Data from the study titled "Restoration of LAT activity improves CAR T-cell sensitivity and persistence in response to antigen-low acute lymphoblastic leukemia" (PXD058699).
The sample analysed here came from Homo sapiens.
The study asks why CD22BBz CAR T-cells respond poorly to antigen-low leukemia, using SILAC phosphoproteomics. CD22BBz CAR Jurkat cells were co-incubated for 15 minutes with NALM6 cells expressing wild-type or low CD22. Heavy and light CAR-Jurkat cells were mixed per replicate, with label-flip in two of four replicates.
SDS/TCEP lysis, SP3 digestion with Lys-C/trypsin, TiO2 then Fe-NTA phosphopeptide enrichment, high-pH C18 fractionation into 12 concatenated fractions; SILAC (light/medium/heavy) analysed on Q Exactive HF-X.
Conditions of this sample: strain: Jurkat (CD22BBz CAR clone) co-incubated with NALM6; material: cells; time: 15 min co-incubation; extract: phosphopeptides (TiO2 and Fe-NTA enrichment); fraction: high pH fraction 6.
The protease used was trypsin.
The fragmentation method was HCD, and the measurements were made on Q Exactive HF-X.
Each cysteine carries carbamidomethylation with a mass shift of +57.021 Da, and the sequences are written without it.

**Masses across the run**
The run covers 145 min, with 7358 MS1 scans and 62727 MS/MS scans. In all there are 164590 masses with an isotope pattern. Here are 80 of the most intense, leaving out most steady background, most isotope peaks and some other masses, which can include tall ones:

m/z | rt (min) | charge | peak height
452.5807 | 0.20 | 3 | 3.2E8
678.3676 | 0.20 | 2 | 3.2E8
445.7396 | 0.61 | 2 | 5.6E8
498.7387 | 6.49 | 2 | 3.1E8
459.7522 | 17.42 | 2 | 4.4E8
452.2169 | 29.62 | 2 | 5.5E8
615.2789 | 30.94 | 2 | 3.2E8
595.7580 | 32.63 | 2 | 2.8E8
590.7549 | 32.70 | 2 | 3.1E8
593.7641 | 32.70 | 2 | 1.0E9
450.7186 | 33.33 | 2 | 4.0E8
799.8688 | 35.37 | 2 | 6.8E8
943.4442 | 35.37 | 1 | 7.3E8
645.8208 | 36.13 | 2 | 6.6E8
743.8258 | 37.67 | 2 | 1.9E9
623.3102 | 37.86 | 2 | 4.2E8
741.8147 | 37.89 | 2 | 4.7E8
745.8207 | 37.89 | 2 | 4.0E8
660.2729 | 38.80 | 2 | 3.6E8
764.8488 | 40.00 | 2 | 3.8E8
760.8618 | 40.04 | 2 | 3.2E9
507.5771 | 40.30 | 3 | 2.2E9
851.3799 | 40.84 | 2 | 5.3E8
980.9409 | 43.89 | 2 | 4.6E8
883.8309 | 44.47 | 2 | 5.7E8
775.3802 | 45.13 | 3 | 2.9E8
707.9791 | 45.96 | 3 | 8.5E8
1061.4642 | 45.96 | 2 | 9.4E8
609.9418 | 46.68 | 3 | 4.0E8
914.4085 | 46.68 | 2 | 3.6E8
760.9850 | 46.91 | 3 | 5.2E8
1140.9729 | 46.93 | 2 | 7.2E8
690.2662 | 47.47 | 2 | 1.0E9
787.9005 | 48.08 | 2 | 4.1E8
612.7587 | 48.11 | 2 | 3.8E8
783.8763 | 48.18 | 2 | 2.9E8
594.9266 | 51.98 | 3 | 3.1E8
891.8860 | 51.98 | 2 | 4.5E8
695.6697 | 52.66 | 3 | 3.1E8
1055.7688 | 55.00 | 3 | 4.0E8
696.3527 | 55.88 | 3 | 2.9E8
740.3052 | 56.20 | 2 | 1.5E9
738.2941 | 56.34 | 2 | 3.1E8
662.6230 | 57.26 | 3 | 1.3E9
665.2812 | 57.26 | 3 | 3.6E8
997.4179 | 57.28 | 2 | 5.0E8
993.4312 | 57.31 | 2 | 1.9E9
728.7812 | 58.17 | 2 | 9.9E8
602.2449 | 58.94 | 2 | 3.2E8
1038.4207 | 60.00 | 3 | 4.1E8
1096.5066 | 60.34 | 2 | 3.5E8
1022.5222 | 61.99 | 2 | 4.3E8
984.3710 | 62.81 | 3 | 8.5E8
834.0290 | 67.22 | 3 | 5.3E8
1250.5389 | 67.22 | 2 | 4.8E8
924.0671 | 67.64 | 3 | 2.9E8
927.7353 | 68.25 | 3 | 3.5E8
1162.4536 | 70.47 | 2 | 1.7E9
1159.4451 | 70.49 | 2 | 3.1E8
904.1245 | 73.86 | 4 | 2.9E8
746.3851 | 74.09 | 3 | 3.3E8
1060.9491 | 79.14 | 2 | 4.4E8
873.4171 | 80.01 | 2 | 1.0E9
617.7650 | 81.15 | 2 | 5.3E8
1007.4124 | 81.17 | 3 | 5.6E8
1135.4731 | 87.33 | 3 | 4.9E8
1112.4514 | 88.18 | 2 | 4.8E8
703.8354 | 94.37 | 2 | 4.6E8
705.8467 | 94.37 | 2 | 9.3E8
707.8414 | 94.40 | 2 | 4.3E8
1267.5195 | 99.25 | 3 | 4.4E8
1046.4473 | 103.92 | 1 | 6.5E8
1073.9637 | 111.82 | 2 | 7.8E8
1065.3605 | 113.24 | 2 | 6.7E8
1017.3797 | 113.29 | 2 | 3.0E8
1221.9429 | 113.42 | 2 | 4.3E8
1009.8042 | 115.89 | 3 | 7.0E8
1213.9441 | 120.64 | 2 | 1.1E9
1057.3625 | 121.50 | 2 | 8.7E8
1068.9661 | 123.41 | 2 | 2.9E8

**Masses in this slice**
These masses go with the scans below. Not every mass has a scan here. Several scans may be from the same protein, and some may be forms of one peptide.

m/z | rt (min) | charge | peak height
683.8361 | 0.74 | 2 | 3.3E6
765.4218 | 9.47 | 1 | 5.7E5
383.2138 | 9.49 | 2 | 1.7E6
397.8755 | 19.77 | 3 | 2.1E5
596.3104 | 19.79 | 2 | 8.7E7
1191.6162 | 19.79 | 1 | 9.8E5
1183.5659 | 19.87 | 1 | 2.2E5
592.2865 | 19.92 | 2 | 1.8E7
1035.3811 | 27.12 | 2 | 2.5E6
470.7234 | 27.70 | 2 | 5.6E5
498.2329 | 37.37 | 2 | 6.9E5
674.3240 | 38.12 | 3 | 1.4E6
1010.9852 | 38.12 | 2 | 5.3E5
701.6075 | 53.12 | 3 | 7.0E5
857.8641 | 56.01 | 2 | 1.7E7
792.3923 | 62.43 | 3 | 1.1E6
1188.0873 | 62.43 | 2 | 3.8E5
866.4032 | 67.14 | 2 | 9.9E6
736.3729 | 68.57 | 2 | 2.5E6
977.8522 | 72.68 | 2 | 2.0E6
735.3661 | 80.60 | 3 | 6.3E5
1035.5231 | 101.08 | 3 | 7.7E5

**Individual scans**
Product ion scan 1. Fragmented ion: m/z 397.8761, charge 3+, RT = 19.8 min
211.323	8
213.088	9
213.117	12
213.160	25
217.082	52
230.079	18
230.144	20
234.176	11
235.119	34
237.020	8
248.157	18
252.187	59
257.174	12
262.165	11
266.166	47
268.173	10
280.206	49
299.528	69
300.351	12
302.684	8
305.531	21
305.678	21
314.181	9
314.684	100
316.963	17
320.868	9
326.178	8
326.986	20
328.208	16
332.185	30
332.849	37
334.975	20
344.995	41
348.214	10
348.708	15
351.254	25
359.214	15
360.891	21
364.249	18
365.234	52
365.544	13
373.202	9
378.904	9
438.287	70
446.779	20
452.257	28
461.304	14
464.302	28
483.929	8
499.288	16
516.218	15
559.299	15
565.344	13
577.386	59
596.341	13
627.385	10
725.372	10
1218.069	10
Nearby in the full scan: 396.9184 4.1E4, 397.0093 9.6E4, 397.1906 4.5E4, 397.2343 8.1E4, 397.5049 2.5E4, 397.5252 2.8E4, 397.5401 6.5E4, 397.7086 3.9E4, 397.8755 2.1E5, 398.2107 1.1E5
Interpretation: DK[Label:2H(4)]EIS[Phospho]PSVTK[Label:2H(4)], probability 0.99
Fragment matches: y_2 252.187; y_3 351.254; y_4 438.287; y_5²⁺ 268.173; b_2 248.157; y_2-H2O 234.176; y_6-H3PO4²⁺ 302.684; b_2-H2O 230.144; b_5-H3PO4 559.299

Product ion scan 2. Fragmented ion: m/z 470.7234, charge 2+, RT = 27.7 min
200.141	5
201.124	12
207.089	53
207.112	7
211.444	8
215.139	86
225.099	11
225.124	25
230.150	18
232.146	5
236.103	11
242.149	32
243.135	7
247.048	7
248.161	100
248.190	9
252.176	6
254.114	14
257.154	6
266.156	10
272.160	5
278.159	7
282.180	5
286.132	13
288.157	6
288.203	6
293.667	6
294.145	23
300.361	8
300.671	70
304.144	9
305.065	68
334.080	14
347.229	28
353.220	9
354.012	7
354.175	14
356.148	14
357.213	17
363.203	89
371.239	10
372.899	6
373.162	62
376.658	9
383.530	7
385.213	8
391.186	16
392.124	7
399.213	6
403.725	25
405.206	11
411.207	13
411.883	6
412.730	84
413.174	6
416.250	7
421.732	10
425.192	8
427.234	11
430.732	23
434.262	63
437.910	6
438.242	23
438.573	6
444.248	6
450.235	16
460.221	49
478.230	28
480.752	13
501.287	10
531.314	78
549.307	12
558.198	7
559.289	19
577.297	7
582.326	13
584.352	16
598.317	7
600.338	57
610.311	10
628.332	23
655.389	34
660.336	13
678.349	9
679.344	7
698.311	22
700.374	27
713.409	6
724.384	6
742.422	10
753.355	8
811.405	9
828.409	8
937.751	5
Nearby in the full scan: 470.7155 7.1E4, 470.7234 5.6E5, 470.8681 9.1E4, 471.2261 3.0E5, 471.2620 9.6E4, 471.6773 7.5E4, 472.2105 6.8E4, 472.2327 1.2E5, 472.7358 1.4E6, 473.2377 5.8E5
Interpretation: EIS[Phospho]PSVTK, probability 0.95
Fragment matches: y_2 248.161; y_3 347.229; y_4 434.262; y_5 531.314; y_6 698.311; y_7 811.405; b_2 243.135; y_2-H2O 230.150; y_4-H2O 416.250; y_5-H2O²⁺ 257.154; y_6-H3PO4 600.338; y_6-H3PO4²⁺ 300.671; y_7-H3PO4²⁺ 357.213; b_2-H2O 225.124; b_3-H2O 392.124; a_2 215.139; precursor-H3PO4²⁺ 421.732; internal SVT 288.157

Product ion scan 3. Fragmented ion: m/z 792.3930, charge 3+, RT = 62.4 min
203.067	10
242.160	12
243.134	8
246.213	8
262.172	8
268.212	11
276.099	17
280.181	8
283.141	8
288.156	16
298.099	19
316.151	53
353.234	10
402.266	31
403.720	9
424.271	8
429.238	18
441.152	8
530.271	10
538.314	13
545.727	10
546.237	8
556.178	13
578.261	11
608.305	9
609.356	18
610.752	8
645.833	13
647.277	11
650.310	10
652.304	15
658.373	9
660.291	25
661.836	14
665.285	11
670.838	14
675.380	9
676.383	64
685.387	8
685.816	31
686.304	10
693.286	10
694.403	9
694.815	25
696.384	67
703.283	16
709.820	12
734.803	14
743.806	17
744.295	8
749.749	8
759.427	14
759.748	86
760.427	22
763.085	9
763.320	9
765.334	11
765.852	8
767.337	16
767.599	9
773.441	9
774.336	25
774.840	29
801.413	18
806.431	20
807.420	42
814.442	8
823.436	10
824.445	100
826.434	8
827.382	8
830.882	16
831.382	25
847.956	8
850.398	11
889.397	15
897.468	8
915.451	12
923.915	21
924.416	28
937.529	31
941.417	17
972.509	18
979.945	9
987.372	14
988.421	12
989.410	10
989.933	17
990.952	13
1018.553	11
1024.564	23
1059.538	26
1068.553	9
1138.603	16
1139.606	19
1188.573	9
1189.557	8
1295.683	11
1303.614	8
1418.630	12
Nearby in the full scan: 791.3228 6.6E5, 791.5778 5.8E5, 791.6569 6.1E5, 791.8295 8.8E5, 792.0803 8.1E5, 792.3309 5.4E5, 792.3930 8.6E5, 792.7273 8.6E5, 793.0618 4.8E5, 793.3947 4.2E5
Interpretation: SDILK[Label:2H(4)]DPPS[Phospho]EANSIQSANATTK[Label:2H(4)], probability 0.99
Fragment matches: y_3 353.234; y_4 424.271; y_5 538.314; y_6 609.356; y_7 696.384; y_8 824.445; y_9 937.529; y_10 1024.564; y_11 1138.603; y_16²⁺ 850.398; b_2 203.067; b_3 316.151; b_4 429.238; b_6 676.383; b_7 773.441; y_8-H2O 806.431; y_8-NH3 807.420; y_8-H2O²⁺ 403.720; y_16-H3PO4²⁺ 801.413; b_6-H2O 658.373; b_10-H3PO4 1068.553; b_13-H3PO4²⁺ 670.838; a_3 288.156; y_11 iso1 1139.606

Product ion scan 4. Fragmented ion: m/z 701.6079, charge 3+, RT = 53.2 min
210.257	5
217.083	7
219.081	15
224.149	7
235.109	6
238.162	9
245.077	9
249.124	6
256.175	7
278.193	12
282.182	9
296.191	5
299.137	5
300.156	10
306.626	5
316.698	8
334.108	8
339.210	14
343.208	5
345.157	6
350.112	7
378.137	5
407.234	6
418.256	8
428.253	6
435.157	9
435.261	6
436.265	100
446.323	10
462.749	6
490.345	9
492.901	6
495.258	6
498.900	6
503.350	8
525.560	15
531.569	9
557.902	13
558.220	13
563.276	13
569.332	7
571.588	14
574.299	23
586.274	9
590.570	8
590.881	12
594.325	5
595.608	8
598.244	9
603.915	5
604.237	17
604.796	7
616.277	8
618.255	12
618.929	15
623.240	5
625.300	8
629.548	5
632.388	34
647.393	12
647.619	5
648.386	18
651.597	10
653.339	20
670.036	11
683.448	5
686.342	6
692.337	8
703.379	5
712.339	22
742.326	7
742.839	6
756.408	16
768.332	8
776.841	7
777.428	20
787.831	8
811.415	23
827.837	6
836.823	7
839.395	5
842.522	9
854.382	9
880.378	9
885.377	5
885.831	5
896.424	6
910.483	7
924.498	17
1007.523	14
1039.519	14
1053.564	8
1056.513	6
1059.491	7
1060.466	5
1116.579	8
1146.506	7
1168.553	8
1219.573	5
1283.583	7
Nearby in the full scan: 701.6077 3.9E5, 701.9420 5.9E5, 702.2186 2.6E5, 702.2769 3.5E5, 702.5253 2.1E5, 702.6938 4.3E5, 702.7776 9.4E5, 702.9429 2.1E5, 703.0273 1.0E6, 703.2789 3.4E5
Interpretation: M[Oxidation]ADTSS[Phospho]MDEDFESDYK[Label:2H(4)]K[Label:2H(4)], probability 0.70; alternatively M[Oxidation]ADTS[Phospho]SMDEDFESDYK[Label:2H(4)]K[Label:2H(4)], probability 0.20
Too few site-determining ions to place the modification firmly.
Fragment matches, assuming the first: y_3 446.323; y_5 648.386; y_6 777.428; y_7 924.498; y_7²⁺ 462.749; y_8 1039.519; y_9 1168.553; y_10 1283.583; b_2 219.081; b_3 334.108; b_4 435.157; y_12-H3PO4²⁺ 742.326

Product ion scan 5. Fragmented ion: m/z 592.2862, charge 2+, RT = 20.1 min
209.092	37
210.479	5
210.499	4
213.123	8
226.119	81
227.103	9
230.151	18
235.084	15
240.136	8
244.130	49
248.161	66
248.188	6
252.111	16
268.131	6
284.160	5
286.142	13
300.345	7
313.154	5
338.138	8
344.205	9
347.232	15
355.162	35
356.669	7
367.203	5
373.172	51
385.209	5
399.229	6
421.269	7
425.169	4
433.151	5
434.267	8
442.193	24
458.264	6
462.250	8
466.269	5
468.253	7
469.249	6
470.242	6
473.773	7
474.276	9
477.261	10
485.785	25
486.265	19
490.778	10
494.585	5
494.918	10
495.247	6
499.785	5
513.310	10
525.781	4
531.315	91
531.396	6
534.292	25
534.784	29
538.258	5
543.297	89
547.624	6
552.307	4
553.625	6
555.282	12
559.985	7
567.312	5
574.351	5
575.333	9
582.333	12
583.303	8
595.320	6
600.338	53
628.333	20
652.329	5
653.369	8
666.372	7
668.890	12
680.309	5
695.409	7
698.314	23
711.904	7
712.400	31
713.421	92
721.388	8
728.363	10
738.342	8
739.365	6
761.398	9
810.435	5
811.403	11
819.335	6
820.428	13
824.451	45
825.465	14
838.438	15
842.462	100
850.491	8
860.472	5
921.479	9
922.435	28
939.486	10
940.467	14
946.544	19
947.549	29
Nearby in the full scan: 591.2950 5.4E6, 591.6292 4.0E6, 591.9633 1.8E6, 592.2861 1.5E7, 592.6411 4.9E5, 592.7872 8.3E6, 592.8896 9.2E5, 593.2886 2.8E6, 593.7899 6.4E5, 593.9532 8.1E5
Relative to scan 2, this peptide measures about 243.13 Da heavier. Shared peaks include scan 2's y_2, y_3, y_4, y_5, y_6 and y_7.
Interpretation: DKEIS[Phospho]PSVTK, probability 0.99
Fragment matches: y_2 248.161; y_3 347.232; y_4 434.267; y_5 531.315; y_6 698.314; y_7 811.403; b_2 244.130; b_3 373.172; y_2-H2O 230.151; y_5-H2O 513.310; y_6-H3PO4 600.338; y_6-H2O 680.309; y_7-H3PO4 713.421; y_8-H3PO4 842.462; y_8-H2O 922.435; y_9-H3PO4²⁺ 485.785; b_2-H2O 226.119; b_2-NH3 227.103; b_3-H2O 355.162; b_5-H3PO4 555.282; b_6-H3PO4 652.329; b_7-H3PO4 739.365; b_7-H2O 819.335; b_8-H3PO4 838.438; b_9-H3PO4 939.486; b_9-H3PO4²⁺ 470.242; precursor-H3PO4²⁺ 543.297; internal PSV 284.160; internal PSVT 385.209

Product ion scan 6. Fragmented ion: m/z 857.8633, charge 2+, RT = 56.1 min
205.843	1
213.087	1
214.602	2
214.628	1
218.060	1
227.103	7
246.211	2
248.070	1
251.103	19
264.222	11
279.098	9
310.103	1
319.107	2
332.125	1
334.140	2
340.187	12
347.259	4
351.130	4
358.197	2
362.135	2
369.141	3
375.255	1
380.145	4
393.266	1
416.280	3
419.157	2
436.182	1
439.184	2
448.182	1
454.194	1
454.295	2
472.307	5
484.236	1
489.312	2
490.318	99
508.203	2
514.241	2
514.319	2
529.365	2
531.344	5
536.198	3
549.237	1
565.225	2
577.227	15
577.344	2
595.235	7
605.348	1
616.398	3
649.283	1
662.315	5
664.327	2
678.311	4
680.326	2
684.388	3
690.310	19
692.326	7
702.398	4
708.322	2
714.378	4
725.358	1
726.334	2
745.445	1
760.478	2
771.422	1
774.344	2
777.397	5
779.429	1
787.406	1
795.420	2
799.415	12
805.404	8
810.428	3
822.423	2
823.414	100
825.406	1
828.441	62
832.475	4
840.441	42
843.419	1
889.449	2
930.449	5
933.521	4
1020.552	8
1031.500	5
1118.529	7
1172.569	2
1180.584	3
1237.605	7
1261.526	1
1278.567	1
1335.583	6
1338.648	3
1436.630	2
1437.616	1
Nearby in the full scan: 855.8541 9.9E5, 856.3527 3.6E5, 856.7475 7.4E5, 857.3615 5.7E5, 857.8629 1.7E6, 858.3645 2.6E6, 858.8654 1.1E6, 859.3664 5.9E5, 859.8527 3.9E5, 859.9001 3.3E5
Interpretation: DYTGCSTSESLS[Phospho]PVK[Label:2H(4)], probability 0.98
Fragment matches: y_3 347.259; y_6 714.378; y_7 843.419; y_8 930.449; y_9 1031.500; y_10 1118.529; y_11 1278.567; y_12 1335.583; y_13 1436.630; b_2 279.098; b_3 380.145; y_4-H3PO4 416.280; y_5-H3PO4 529.365; y_6-H3PO4 616.398; y_7-H3PO4 745.445; y_7-H2O 825.406; y_8-H3PO4 832.475; y_9-H3PO4 933.521; y_10-H3PO4 1020.552; y_11-H3PO4 1180.584; y_11-NH3 1261.526; y_12-H3PO4 1237.605; y_13-H3PO4 1338.648; b_3-H2O 362.135; b_4-H2O 419.157; a_2 251.103

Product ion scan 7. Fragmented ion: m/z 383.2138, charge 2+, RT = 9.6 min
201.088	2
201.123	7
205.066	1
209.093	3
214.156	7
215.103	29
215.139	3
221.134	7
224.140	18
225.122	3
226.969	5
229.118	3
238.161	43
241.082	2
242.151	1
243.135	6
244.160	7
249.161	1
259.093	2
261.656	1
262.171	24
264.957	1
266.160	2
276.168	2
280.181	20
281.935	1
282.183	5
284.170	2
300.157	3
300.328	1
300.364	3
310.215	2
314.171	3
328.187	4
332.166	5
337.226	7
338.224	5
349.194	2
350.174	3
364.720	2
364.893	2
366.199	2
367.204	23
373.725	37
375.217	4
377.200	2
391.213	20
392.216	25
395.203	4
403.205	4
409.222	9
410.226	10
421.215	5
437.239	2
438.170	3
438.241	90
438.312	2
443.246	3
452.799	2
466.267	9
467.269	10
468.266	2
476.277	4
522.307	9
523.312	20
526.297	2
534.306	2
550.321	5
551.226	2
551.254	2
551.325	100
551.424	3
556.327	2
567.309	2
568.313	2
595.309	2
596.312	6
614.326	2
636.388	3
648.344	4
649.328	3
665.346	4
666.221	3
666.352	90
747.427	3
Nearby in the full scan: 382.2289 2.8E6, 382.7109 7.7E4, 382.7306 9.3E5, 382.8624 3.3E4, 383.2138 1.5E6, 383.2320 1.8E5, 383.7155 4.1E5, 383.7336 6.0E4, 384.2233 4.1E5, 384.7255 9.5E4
Interpretation: VDIAEGR[Label:13C(6)], probability 0.99
Fragment matches: y_2 238.161; y_3 367.204; y_4 438.241; y_5 551.325; y_5²⁺ 276.168; y_6 666.352; b_2 215.103; b_3 328.187; y_2-NH3 221.134; y_3-H2O 349.194; y_3-NH3 350.174; y_4-NH3 421.215; y_6-H2O 648.344; y_6-NH3 649.328; internal AE 201.088; internal DI-CO 201.123; internal DI 229.118; internal DIA 300.157; internal IAE 314.171

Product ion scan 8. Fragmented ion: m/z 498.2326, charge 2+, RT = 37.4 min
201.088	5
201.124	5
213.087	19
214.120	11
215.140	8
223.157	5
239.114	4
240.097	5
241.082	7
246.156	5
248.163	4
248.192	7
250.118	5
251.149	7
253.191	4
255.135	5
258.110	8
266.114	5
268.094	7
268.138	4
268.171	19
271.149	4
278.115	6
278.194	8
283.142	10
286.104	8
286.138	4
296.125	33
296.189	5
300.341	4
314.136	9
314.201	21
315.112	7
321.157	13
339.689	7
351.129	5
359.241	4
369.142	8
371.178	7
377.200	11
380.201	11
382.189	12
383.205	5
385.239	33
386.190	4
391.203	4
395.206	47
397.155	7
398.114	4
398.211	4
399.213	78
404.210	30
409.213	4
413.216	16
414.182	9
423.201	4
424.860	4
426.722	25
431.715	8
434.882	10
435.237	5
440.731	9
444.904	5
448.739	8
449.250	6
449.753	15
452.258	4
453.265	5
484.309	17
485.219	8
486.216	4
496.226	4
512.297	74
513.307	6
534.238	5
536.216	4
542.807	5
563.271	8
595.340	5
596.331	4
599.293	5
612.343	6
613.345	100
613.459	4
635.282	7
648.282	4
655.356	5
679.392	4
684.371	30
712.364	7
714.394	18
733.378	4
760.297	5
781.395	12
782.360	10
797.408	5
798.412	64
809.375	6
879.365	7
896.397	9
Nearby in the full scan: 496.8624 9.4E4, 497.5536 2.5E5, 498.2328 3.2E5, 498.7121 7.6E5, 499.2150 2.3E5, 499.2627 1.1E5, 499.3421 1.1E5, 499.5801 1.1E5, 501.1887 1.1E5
Interpretation: VNS[Phospho]MVAYK[Label:2H(4)], probability 0.99
Fragment matches: y_2 314.201; y_3 385.239; y_4 484.309; y_6 782.360; y_7 896.397; b_2 214.120; y_6-H3PO4 684.371; y_7-H3PO4 798.412; y_7-NH3 879.365; b_3-H3PO4 283.142; b_4-H3PO4 414.182; precursor-H3PO4²⁺ 449.250

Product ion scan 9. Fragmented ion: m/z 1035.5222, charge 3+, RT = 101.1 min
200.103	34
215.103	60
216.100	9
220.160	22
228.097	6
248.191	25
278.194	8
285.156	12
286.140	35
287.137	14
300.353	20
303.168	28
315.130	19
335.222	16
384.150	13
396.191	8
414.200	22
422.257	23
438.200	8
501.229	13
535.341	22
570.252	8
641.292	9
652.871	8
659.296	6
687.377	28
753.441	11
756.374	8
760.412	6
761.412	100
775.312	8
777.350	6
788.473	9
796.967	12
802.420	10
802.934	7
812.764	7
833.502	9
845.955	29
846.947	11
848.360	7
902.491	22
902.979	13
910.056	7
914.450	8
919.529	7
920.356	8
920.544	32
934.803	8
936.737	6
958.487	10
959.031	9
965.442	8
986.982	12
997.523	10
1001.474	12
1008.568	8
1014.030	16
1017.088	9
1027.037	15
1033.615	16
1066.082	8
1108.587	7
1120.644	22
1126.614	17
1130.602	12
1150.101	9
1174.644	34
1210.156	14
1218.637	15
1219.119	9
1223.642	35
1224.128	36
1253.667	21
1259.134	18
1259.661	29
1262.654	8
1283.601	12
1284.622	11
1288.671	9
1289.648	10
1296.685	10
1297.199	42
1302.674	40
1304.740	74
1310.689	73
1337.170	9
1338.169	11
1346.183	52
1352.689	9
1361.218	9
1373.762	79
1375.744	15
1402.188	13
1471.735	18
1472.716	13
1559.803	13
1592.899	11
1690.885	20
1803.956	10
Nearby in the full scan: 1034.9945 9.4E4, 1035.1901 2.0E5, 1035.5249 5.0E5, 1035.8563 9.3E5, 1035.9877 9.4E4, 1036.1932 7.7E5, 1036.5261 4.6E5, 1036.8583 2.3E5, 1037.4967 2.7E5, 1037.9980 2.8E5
Interpretation: VDAQSSAGEEDVLLSK[Label:2H(4)]S[Phospho]PSSLSANIISSPK[Label:2H(4)], probability 0.98
Fragment matches: y_2 248.191; y_3 335.222; y_4 422.257; y_5 535.341; y_8 833.502; y_9 920.544; y_10 1033.615; y_11 1120.644; y_13 1304.740; y_13²⁺ 652.871; y_14 1471.735; y_15²⁺ 802.420; y_16 1690.885; y_16²⁺ 845.955; y_17 1803.956; y_17²⁺ 902.491; y_18²⁺ 959.031; y_19²⁺ 1008.568; y_20²⁺ 1066.082; y_21²⁺ 1130.602; y_23²⁺ 1223.642; y_24²⁺ 1259.134; y_25²⁺ 1302.674; y_26²⁺ 1346.183; b_2 215.103; b_3 286.140; b_4 414.200; b_5 501.229; b_7 659.296; y_14-H3PO4 1373.762; y_14-H3PO4²⁺ 687.377; y_15-H3PO4²⁺ 753.441; y_16-H3PO4 1592.899; y_16-H3PO4²⁺ 796.967; y_18-H3PO4²⁺ 910.056; y_20-H3PO4²⁺ 1017.088; y_23-H3PO4²⁺ 1174.644; y_24-H3PO4²⁺ 1210.156; y_25-H3PO4²⁺ 1253.667; y_26-H3PO4²⁺ 1297.199; y_26-H2O²⁺ 1337.170; y_27-H3PO4²⁺ 1361.218; b_4-H2O 396.191; b_6-H2O 570.252; b_7-H2O 641.292; internal AQ 200.103; internal QS 216.100; internal SK[Label:2H(4)] 220.160; internal AQS 287.137; internal DAQ 315.130

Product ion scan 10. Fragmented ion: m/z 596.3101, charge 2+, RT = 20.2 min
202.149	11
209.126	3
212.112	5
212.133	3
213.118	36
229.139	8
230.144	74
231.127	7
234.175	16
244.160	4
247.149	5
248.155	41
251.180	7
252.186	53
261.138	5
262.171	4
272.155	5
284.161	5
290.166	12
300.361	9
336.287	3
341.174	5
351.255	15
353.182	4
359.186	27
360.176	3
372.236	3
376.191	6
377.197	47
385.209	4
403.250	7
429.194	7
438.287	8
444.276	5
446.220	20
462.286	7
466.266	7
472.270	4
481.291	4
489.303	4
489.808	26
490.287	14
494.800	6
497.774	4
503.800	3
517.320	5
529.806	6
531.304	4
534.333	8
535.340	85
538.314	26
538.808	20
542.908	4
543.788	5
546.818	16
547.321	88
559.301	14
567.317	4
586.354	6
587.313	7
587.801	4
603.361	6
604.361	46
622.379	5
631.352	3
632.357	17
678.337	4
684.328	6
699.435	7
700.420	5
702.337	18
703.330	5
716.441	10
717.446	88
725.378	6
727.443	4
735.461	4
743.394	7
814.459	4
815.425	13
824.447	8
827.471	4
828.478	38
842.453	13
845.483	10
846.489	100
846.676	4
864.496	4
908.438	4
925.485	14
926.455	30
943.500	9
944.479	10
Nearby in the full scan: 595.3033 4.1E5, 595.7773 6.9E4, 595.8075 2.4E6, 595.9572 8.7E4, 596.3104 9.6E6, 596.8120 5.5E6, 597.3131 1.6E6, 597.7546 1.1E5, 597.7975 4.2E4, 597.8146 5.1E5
Same neutral mass as scan 1, at another charge and at about the same time. Recurring here: scan 1's b_2, y_2, y_3 and y_4.
Interpretation: DK[Label:2H(4)]EIS[Phospho]PSVTK[Label:2H(4)], probability 0.99
Fragment matches: y_2 252.186; y_3 351.255; y_4 438.287; y_5 535.340; y_6 702.337; y_7 815.425; b_2 248.155; b_3 377.197; b_4 490.287; y_2-H2O 234.175; y_6-H3PO4 604.361; y_6-H2O 684.328; y_7-H3PO4 717.446; y_8-H3PO4 846.489; y_8-H2O 926.455; y_9-H3PO4²⁺ 489.808; b_2-H2O 230.144; b_2-NH3 231.127; b_3-H2O 359.186; b_3-NH3 360.176; b_4-H2O 472.270; b_5-H3PO4 559.301; b_7-H3PO4 743.394; b_8-H3PO4 842.453; b_9-H3PO4 943.500; a_4 462.286; precursor-H3PO4²⁺ 547.321; precursor-H2O²⁺ 587.313; precursor-NH3²⁺ 587.801; internal K[Label:2H(4)]E-H2O 244.160; internal K[Label:2H(4)]E 262.171; internal PSV 284.161; internal PSVT 385.209

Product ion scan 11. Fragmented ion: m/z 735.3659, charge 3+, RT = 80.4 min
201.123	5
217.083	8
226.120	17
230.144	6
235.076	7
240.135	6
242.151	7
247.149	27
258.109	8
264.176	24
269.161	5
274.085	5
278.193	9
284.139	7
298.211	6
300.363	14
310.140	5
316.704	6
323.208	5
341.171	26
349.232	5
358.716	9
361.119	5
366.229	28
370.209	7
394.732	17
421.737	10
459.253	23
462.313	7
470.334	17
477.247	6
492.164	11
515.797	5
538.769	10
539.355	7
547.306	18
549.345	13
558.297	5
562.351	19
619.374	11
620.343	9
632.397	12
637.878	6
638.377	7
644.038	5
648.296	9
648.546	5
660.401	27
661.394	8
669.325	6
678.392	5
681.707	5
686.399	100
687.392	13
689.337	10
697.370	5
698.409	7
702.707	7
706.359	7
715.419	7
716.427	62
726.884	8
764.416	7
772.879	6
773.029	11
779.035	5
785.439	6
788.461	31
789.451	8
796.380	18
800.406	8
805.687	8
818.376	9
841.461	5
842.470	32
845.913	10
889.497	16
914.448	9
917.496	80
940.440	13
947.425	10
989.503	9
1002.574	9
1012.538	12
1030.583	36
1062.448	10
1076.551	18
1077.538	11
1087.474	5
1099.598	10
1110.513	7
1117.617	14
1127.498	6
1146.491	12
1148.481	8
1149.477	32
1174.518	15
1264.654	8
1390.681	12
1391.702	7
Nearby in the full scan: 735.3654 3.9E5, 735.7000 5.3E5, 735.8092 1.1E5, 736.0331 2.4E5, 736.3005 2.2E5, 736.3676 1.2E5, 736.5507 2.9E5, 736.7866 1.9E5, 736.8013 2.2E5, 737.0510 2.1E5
Interpretation: TR[Label:13C(6)]PWLQELSM[Oxidation]GS[Phospho]PGPVTNK[Label:2H(4)], probability 0.99
Fragment matches: y_3 366.229; y_5 562.351; y_6 619.374; y_7 716.427; y_7²⁺ 358.716; y_9 940.440; y_10 1087.474; y_11 1174.518; b_2 264.176; b_4 547.306; b_5 660.401; b_6 788.461; b_6²⁺ 394.732; b_7 917.496; b_7²⁺ 459.253; b_8 1030.583; b_8²⁺ 515.797; b_9 1117.617; b_10 1264.654; y_7-H2O 698.409; y_8-H3PO4 785.439; y_9-H3PO4 842.470; y_9-H3PO4²⁺ 421.737; y_10-H3PO4 989.503; y_11-H3PO4 1076.551; y_11-CH4SO 1110.513; y_11-H3PO4²⁺ 538.769; b_2-NH3 247.149; b_9-H2O 1099.598; b_12-H3PO4 1390.681; b_14-H3PO4²⁺ 772.879; a_5 632.397; a_7 889.497; precursor-H3PO4³⁺ 702.707; internal LS 201.123; internal SM[Oxidation] 235.076; internal LQ 242.151; internal QE 258.109; internal PW 284.139

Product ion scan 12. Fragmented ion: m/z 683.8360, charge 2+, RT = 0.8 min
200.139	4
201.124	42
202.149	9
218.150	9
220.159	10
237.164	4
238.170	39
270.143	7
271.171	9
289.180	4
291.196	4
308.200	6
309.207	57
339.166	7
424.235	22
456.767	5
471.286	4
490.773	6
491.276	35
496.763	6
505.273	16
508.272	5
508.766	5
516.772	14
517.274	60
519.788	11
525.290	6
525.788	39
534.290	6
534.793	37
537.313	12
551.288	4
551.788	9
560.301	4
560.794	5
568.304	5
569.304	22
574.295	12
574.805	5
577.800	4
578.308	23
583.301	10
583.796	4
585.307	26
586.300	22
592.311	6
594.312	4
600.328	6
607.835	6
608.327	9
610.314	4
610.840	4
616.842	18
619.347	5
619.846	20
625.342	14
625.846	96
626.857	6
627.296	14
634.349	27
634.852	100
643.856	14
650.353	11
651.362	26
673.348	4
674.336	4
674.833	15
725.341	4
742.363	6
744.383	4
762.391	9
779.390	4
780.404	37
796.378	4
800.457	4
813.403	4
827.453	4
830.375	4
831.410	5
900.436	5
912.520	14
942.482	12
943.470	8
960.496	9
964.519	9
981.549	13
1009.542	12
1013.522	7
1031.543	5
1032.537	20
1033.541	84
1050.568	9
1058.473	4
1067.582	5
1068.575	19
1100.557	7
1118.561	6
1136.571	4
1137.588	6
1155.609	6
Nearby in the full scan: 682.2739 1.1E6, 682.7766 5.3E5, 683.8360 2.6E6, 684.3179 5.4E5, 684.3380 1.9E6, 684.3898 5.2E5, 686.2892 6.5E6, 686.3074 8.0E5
Interpretation: LSSS[Phospho]K[Label:2H(4)]ENLDASK[Label:2H(4)], probability 0.85; alternatively LSS[Phospho]SK[Label:2H(4)]ENLDASK[Label:2H(4)], probability 0.05
Too few site-determining ions to place the modification firmly.
Fragment matches, assuming the first: y_2 238.170; y_3 309.207; y_4 424.235; y_6 651.362; y_7 780.404; y_8 912.520; y_8²⁺ 456.767; y_11²⁺ 627.296; b_2 201.124; b_9 1058.473; y_2-H2O 220.159; y_3-H2O 291.196; y_7-H2O 762.391; y_9-H3PO4 981.549; y_9-H3PO4²⁺ 491.276; y_10-H3PO4 1068.575; y_10-H3PO4²⁺ 534.793; y_11-H3PO4 1155.609; y_11-H3PO4²⁺ 578.308; b_3-H2O 270.143; b_9-H3PO4 960.496; b_11-H3PO4 1118.561; precursor-H3PO4²⁺ 634.852; precursor-H2O²⁺ 674.833

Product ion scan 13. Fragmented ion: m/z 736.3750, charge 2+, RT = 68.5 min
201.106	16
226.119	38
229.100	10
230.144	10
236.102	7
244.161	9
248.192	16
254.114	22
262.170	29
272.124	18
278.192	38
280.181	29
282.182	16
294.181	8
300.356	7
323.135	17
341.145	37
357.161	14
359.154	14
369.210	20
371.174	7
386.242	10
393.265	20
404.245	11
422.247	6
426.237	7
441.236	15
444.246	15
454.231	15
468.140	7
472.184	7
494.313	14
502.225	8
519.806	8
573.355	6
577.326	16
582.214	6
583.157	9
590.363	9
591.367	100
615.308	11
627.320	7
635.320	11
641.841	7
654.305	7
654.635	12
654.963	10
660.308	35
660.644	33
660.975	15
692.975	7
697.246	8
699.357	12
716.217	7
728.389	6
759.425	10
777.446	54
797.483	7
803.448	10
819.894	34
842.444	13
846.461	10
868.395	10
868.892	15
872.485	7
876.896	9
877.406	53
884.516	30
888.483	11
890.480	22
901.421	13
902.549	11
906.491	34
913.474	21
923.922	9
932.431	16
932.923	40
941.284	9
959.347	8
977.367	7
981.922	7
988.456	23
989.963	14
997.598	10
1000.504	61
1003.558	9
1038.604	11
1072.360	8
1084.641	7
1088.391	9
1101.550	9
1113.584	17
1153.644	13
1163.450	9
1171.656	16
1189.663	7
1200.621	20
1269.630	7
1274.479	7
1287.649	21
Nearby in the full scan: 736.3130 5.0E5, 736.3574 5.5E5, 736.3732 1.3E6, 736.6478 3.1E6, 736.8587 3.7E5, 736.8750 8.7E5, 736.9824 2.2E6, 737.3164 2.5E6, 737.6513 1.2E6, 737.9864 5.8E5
Interpretation: SPSSLSANIISS[Phospho]PK[Label:2H(4)], probability 0.75; alternatively SPSSLSANIIS[Phospho]SPK[Label:2H(4)], probability 0.25
Too few site-determining ions to place the modification firmly.
Fragment matches, assuming the first: y_2 248.192; y_4 502.225; y_5 615.308; y_6 728.389; y_7 842.444; y_8 913.474; y_9 1000.504; y_10 1113.584; y_11 1200.621; y_12 1287.649; b_3 272.124; b_4 359.154; y_4-H3PO4 404.245; y_12-H3PO4 1189.663; y_12-H2O 1269.630; y_12-H2O²⁺ 635.320; b_3-H2O 254.114; b_4-H2O 341.145; b_5-H2O 454.231

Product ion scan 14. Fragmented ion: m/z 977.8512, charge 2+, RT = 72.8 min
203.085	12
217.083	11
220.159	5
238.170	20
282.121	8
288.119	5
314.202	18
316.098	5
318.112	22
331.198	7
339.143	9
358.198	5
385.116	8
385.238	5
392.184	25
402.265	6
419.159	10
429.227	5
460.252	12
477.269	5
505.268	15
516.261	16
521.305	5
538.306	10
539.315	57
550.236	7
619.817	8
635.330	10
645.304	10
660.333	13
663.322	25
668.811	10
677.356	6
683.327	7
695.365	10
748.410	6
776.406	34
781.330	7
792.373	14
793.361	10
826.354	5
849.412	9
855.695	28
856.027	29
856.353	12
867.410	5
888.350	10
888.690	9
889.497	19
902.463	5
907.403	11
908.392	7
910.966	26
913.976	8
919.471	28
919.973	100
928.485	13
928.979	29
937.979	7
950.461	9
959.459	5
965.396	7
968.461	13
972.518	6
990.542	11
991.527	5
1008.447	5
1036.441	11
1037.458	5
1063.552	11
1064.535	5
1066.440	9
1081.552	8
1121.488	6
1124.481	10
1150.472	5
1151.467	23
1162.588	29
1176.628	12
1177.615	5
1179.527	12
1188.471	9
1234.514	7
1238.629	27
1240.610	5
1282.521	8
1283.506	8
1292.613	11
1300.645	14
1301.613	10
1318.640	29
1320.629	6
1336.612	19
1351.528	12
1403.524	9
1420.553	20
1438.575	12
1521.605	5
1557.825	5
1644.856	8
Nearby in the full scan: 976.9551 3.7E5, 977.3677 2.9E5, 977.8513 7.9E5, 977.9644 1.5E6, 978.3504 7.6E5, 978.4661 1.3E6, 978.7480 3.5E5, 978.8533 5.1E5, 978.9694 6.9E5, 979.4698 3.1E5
Interpretation: MADTSS[Phospho]MDEDFESDYK[Label:2H(4)], probability 0.70; alternatively MADTS[Phospho]SMDEDFESDYK[Label:2H(4)], probability 0.15
Too few site-determining ions to place the modification firmly.
Fragment matches, assuming the first: y_2 314.202; y_3 429.227; y_4 516.261; y_5 645.304; y_6 792.373; y_7 907.403; y_8 1036.441; y_9 1151.467; y_10 1282.521; b_2 203.085; b_3 318.112; b_4 419.159; y_11-H3PO4 1351.528; y_12-H3PO4 1438.575

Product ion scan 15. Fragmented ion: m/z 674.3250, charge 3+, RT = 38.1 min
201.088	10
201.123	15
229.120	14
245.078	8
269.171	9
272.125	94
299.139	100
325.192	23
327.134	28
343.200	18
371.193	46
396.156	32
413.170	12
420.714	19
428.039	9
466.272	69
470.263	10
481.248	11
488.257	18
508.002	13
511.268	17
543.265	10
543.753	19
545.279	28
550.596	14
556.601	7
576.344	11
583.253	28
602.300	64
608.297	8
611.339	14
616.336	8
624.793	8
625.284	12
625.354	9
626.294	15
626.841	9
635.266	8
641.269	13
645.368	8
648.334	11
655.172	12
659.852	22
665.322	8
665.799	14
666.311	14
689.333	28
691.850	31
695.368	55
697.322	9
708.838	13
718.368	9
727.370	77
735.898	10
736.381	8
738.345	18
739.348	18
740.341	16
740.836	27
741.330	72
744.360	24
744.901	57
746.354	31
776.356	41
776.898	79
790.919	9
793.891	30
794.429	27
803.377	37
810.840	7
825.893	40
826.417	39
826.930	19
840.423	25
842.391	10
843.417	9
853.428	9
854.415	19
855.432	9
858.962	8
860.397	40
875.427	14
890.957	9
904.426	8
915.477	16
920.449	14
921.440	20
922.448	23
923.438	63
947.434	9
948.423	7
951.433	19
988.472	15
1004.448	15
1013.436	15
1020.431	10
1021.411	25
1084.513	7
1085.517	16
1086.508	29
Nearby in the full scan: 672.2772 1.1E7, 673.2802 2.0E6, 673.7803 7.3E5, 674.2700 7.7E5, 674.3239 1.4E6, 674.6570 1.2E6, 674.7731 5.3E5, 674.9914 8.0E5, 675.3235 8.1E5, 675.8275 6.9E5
Interpretation: AAEVVASAM[Oxidation]R[Label:13C(6)]PGPES[Phospho]PSTR[Label:13C(6)], probability 0.90
Fragment matches: y_4 466.272; y_9 1013.436; y_12²⁺ 697.322; y_13²⁺ 740.836; y_14²⁺ 776.356; y_15²⁺ 825.893; y_16²⁺ 875.427; b_3 272.125; b_4 371.193; b_5 470.263; y_12-H3PO4²⁺ 648.334; y_12-CH4SO²⁺ 665.322; y_13-H3PO4²⁺ 691.850; y_13-CH4SO²⁺ 708.838; y_14-H3PO4²⁺ 727.370; y_14-CH4SO²⁺ 744.360; y_15-H3PO4²⁺ 776.898; y_15-CH4SO²⁺ 793.891; y_17-H3PO4²⁺ 890.957; a_4 343.200

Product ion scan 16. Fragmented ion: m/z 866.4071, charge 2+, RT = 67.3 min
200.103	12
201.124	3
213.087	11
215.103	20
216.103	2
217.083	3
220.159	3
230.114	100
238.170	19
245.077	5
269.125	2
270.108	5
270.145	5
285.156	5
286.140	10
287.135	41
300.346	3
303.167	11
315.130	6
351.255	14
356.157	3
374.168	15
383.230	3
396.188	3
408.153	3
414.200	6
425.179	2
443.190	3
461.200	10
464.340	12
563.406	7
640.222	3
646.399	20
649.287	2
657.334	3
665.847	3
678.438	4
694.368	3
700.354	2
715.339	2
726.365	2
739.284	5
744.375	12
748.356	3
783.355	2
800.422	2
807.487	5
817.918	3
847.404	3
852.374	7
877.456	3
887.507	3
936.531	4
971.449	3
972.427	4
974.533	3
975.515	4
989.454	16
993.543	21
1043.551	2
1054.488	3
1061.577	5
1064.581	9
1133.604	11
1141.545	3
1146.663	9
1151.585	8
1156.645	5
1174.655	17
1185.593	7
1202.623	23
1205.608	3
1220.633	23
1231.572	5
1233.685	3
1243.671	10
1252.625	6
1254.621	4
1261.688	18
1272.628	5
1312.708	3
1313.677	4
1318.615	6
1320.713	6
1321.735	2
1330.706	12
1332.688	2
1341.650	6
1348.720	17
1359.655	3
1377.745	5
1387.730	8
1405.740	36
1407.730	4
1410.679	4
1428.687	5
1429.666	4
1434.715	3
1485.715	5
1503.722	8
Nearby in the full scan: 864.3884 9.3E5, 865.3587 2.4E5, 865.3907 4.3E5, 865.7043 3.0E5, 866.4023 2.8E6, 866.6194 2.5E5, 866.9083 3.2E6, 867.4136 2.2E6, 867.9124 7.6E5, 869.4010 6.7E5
Relative to scan 9, the neutral mass is about 1372.75 Da lighter. The peaks in common include that scan's b_2, b_3 and b_4.
Interpretation: VDAQSS[Phospho]AGEEDVLLSK[Label:2H(4)], probability 0.95
Fragment matches: y_2 238.170; y_3 351.255; y_4 464.340; y_5 563.406; y_6 678.438; y_9 993.543; y_10 1064.581; y_11 1231.572; y_12 1318.615; b_2 215.103; b_3 286.140; b_4 414.200; y_2-H2O 220.159; y_11-H3PO4 1133.604; y_12-H3PO4 1220.633; b_4-H2O 396.188; internal AQS-H2O 269.125; internal AQS 287.135; internal DAQ 315.130

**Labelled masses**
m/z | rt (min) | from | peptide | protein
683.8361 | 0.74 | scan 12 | LSSS[Phospho]K[Label:2H(4)]ENLDASK[Label:2H(4)] (site uncertain) | USP32
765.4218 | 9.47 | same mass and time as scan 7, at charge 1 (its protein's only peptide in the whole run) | VDIAEGR[Label:13C(6)] | EIF4H (rests on one peptide)
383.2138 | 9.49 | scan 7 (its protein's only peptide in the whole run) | VDIAEGR[Label:13C(6)] | EIF4H (rests on one peptide)
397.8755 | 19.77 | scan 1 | DK[Label:2H(4)]EIS[Phospho]PSVTK[Label:2H(4)] | RYBP
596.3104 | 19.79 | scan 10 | DK[Label:2H(4)]EIS[Phospho]PSVTK[Label:2H(4)] | RYBP
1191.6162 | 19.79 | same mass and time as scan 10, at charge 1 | DK[Label:2H(4)]EIS[Phospho]PSVTK[Label:2H(4)] | RYBP
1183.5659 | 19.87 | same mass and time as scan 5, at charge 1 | DKEIS[Phospho]PSVTK | RYBP
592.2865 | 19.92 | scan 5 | DKEIS[Phospho]PSVTK | RYBP
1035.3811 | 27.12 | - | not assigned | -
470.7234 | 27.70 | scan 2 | EIS[Phospho]PSVTK | RYBP
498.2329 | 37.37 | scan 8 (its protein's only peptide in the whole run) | VNS[Phospho]MVAYK[Label:2H(4)] | MAD2L1 (rests on one peptide)
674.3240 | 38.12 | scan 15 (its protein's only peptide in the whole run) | AAEVVASAM[Oxidation]R[Label:13C(6)]PGPES[Phospho]PSTR[Label:13C(6)] | TEPSIN (rests on one peptide)
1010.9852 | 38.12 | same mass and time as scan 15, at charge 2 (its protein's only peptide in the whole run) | AAEVVASAM[Oxidation]R[Label:13C(6)]PGPES[Phospho]PSTR[Label:13C(6)] | TEPSIN (rests on one peptide)
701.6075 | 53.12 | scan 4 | M[Oxidation]ADTSS[Phospho]MDEDFESDYK[Label:2H(4)]K[Label:2H(4)] (site uncertain) | USP32
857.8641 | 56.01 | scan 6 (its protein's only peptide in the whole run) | DYTGCSTSESLS[Phospho]PVK[Label:2H(4)] | MPZL1 (rests on one peptide)
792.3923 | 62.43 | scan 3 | SDILK[Label:2H(4)]DPPS[Phospho]EANSIQSANATTK[Label:2H(4)] | RYBP
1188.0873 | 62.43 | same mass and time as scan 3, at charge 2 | SDILK[Label:2H(4)]DPPS[Phospho]EANSIQSANATTK[Label:2H(4)] | RYBP
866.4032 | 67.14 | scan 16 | VDAQSS[Phospho]AGEEDVLLSK[Label:2H(4)] | USP32
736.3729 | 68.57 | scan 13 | SPSSLSANIISS[Phospho]PK[Label:2H(4)] (site uncertain) | USP32
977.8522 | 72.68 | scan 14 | MADTSS[Phospho]MDEDFESDYK[Label:2H(4)] (site uncertain) | USP32
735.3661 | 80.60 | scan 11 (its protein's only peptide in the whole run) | TR[Label:13C(6)]PWLQELSM[Oxidation]GS[Phospho]PGPVTNK[Label:2H(4)] | TEPSIN (or a close relative) (rests on one peptide)
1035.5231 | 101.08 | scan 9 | VDAQSSAGEEDVLLSK[Label:2H(4)]S[Phospho]PSSLSANIISSPK[Label:2H(4)] | USP32

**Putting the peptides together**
- Scans 1, 2, 3, 5 and 10: 3 peptides of RING1 and YY1-binding protein (RYBP, Q8N488). These scans cover residues 95-104 and 115-136 of its 228 residues.
- Scans 4, 9, 12, 13, 14 and 16: 6 peptides of Ubiquitin carboxyl-terminal hydrolase 32 (USP32, Q8NFA0). These scans cover residues 1345-1374, 1420-1431 and 1583-1599 of its 1604 residues.
- Scans 11 and 15: 2 peptides of Isoform 2 of AP-4 complex accessory subunit Tepsin (TEPSIN, Q96N21-2). These scans cover residues 37-55 and 238-256 of its 441 residues. 1 of the peptides could also come from a close relative.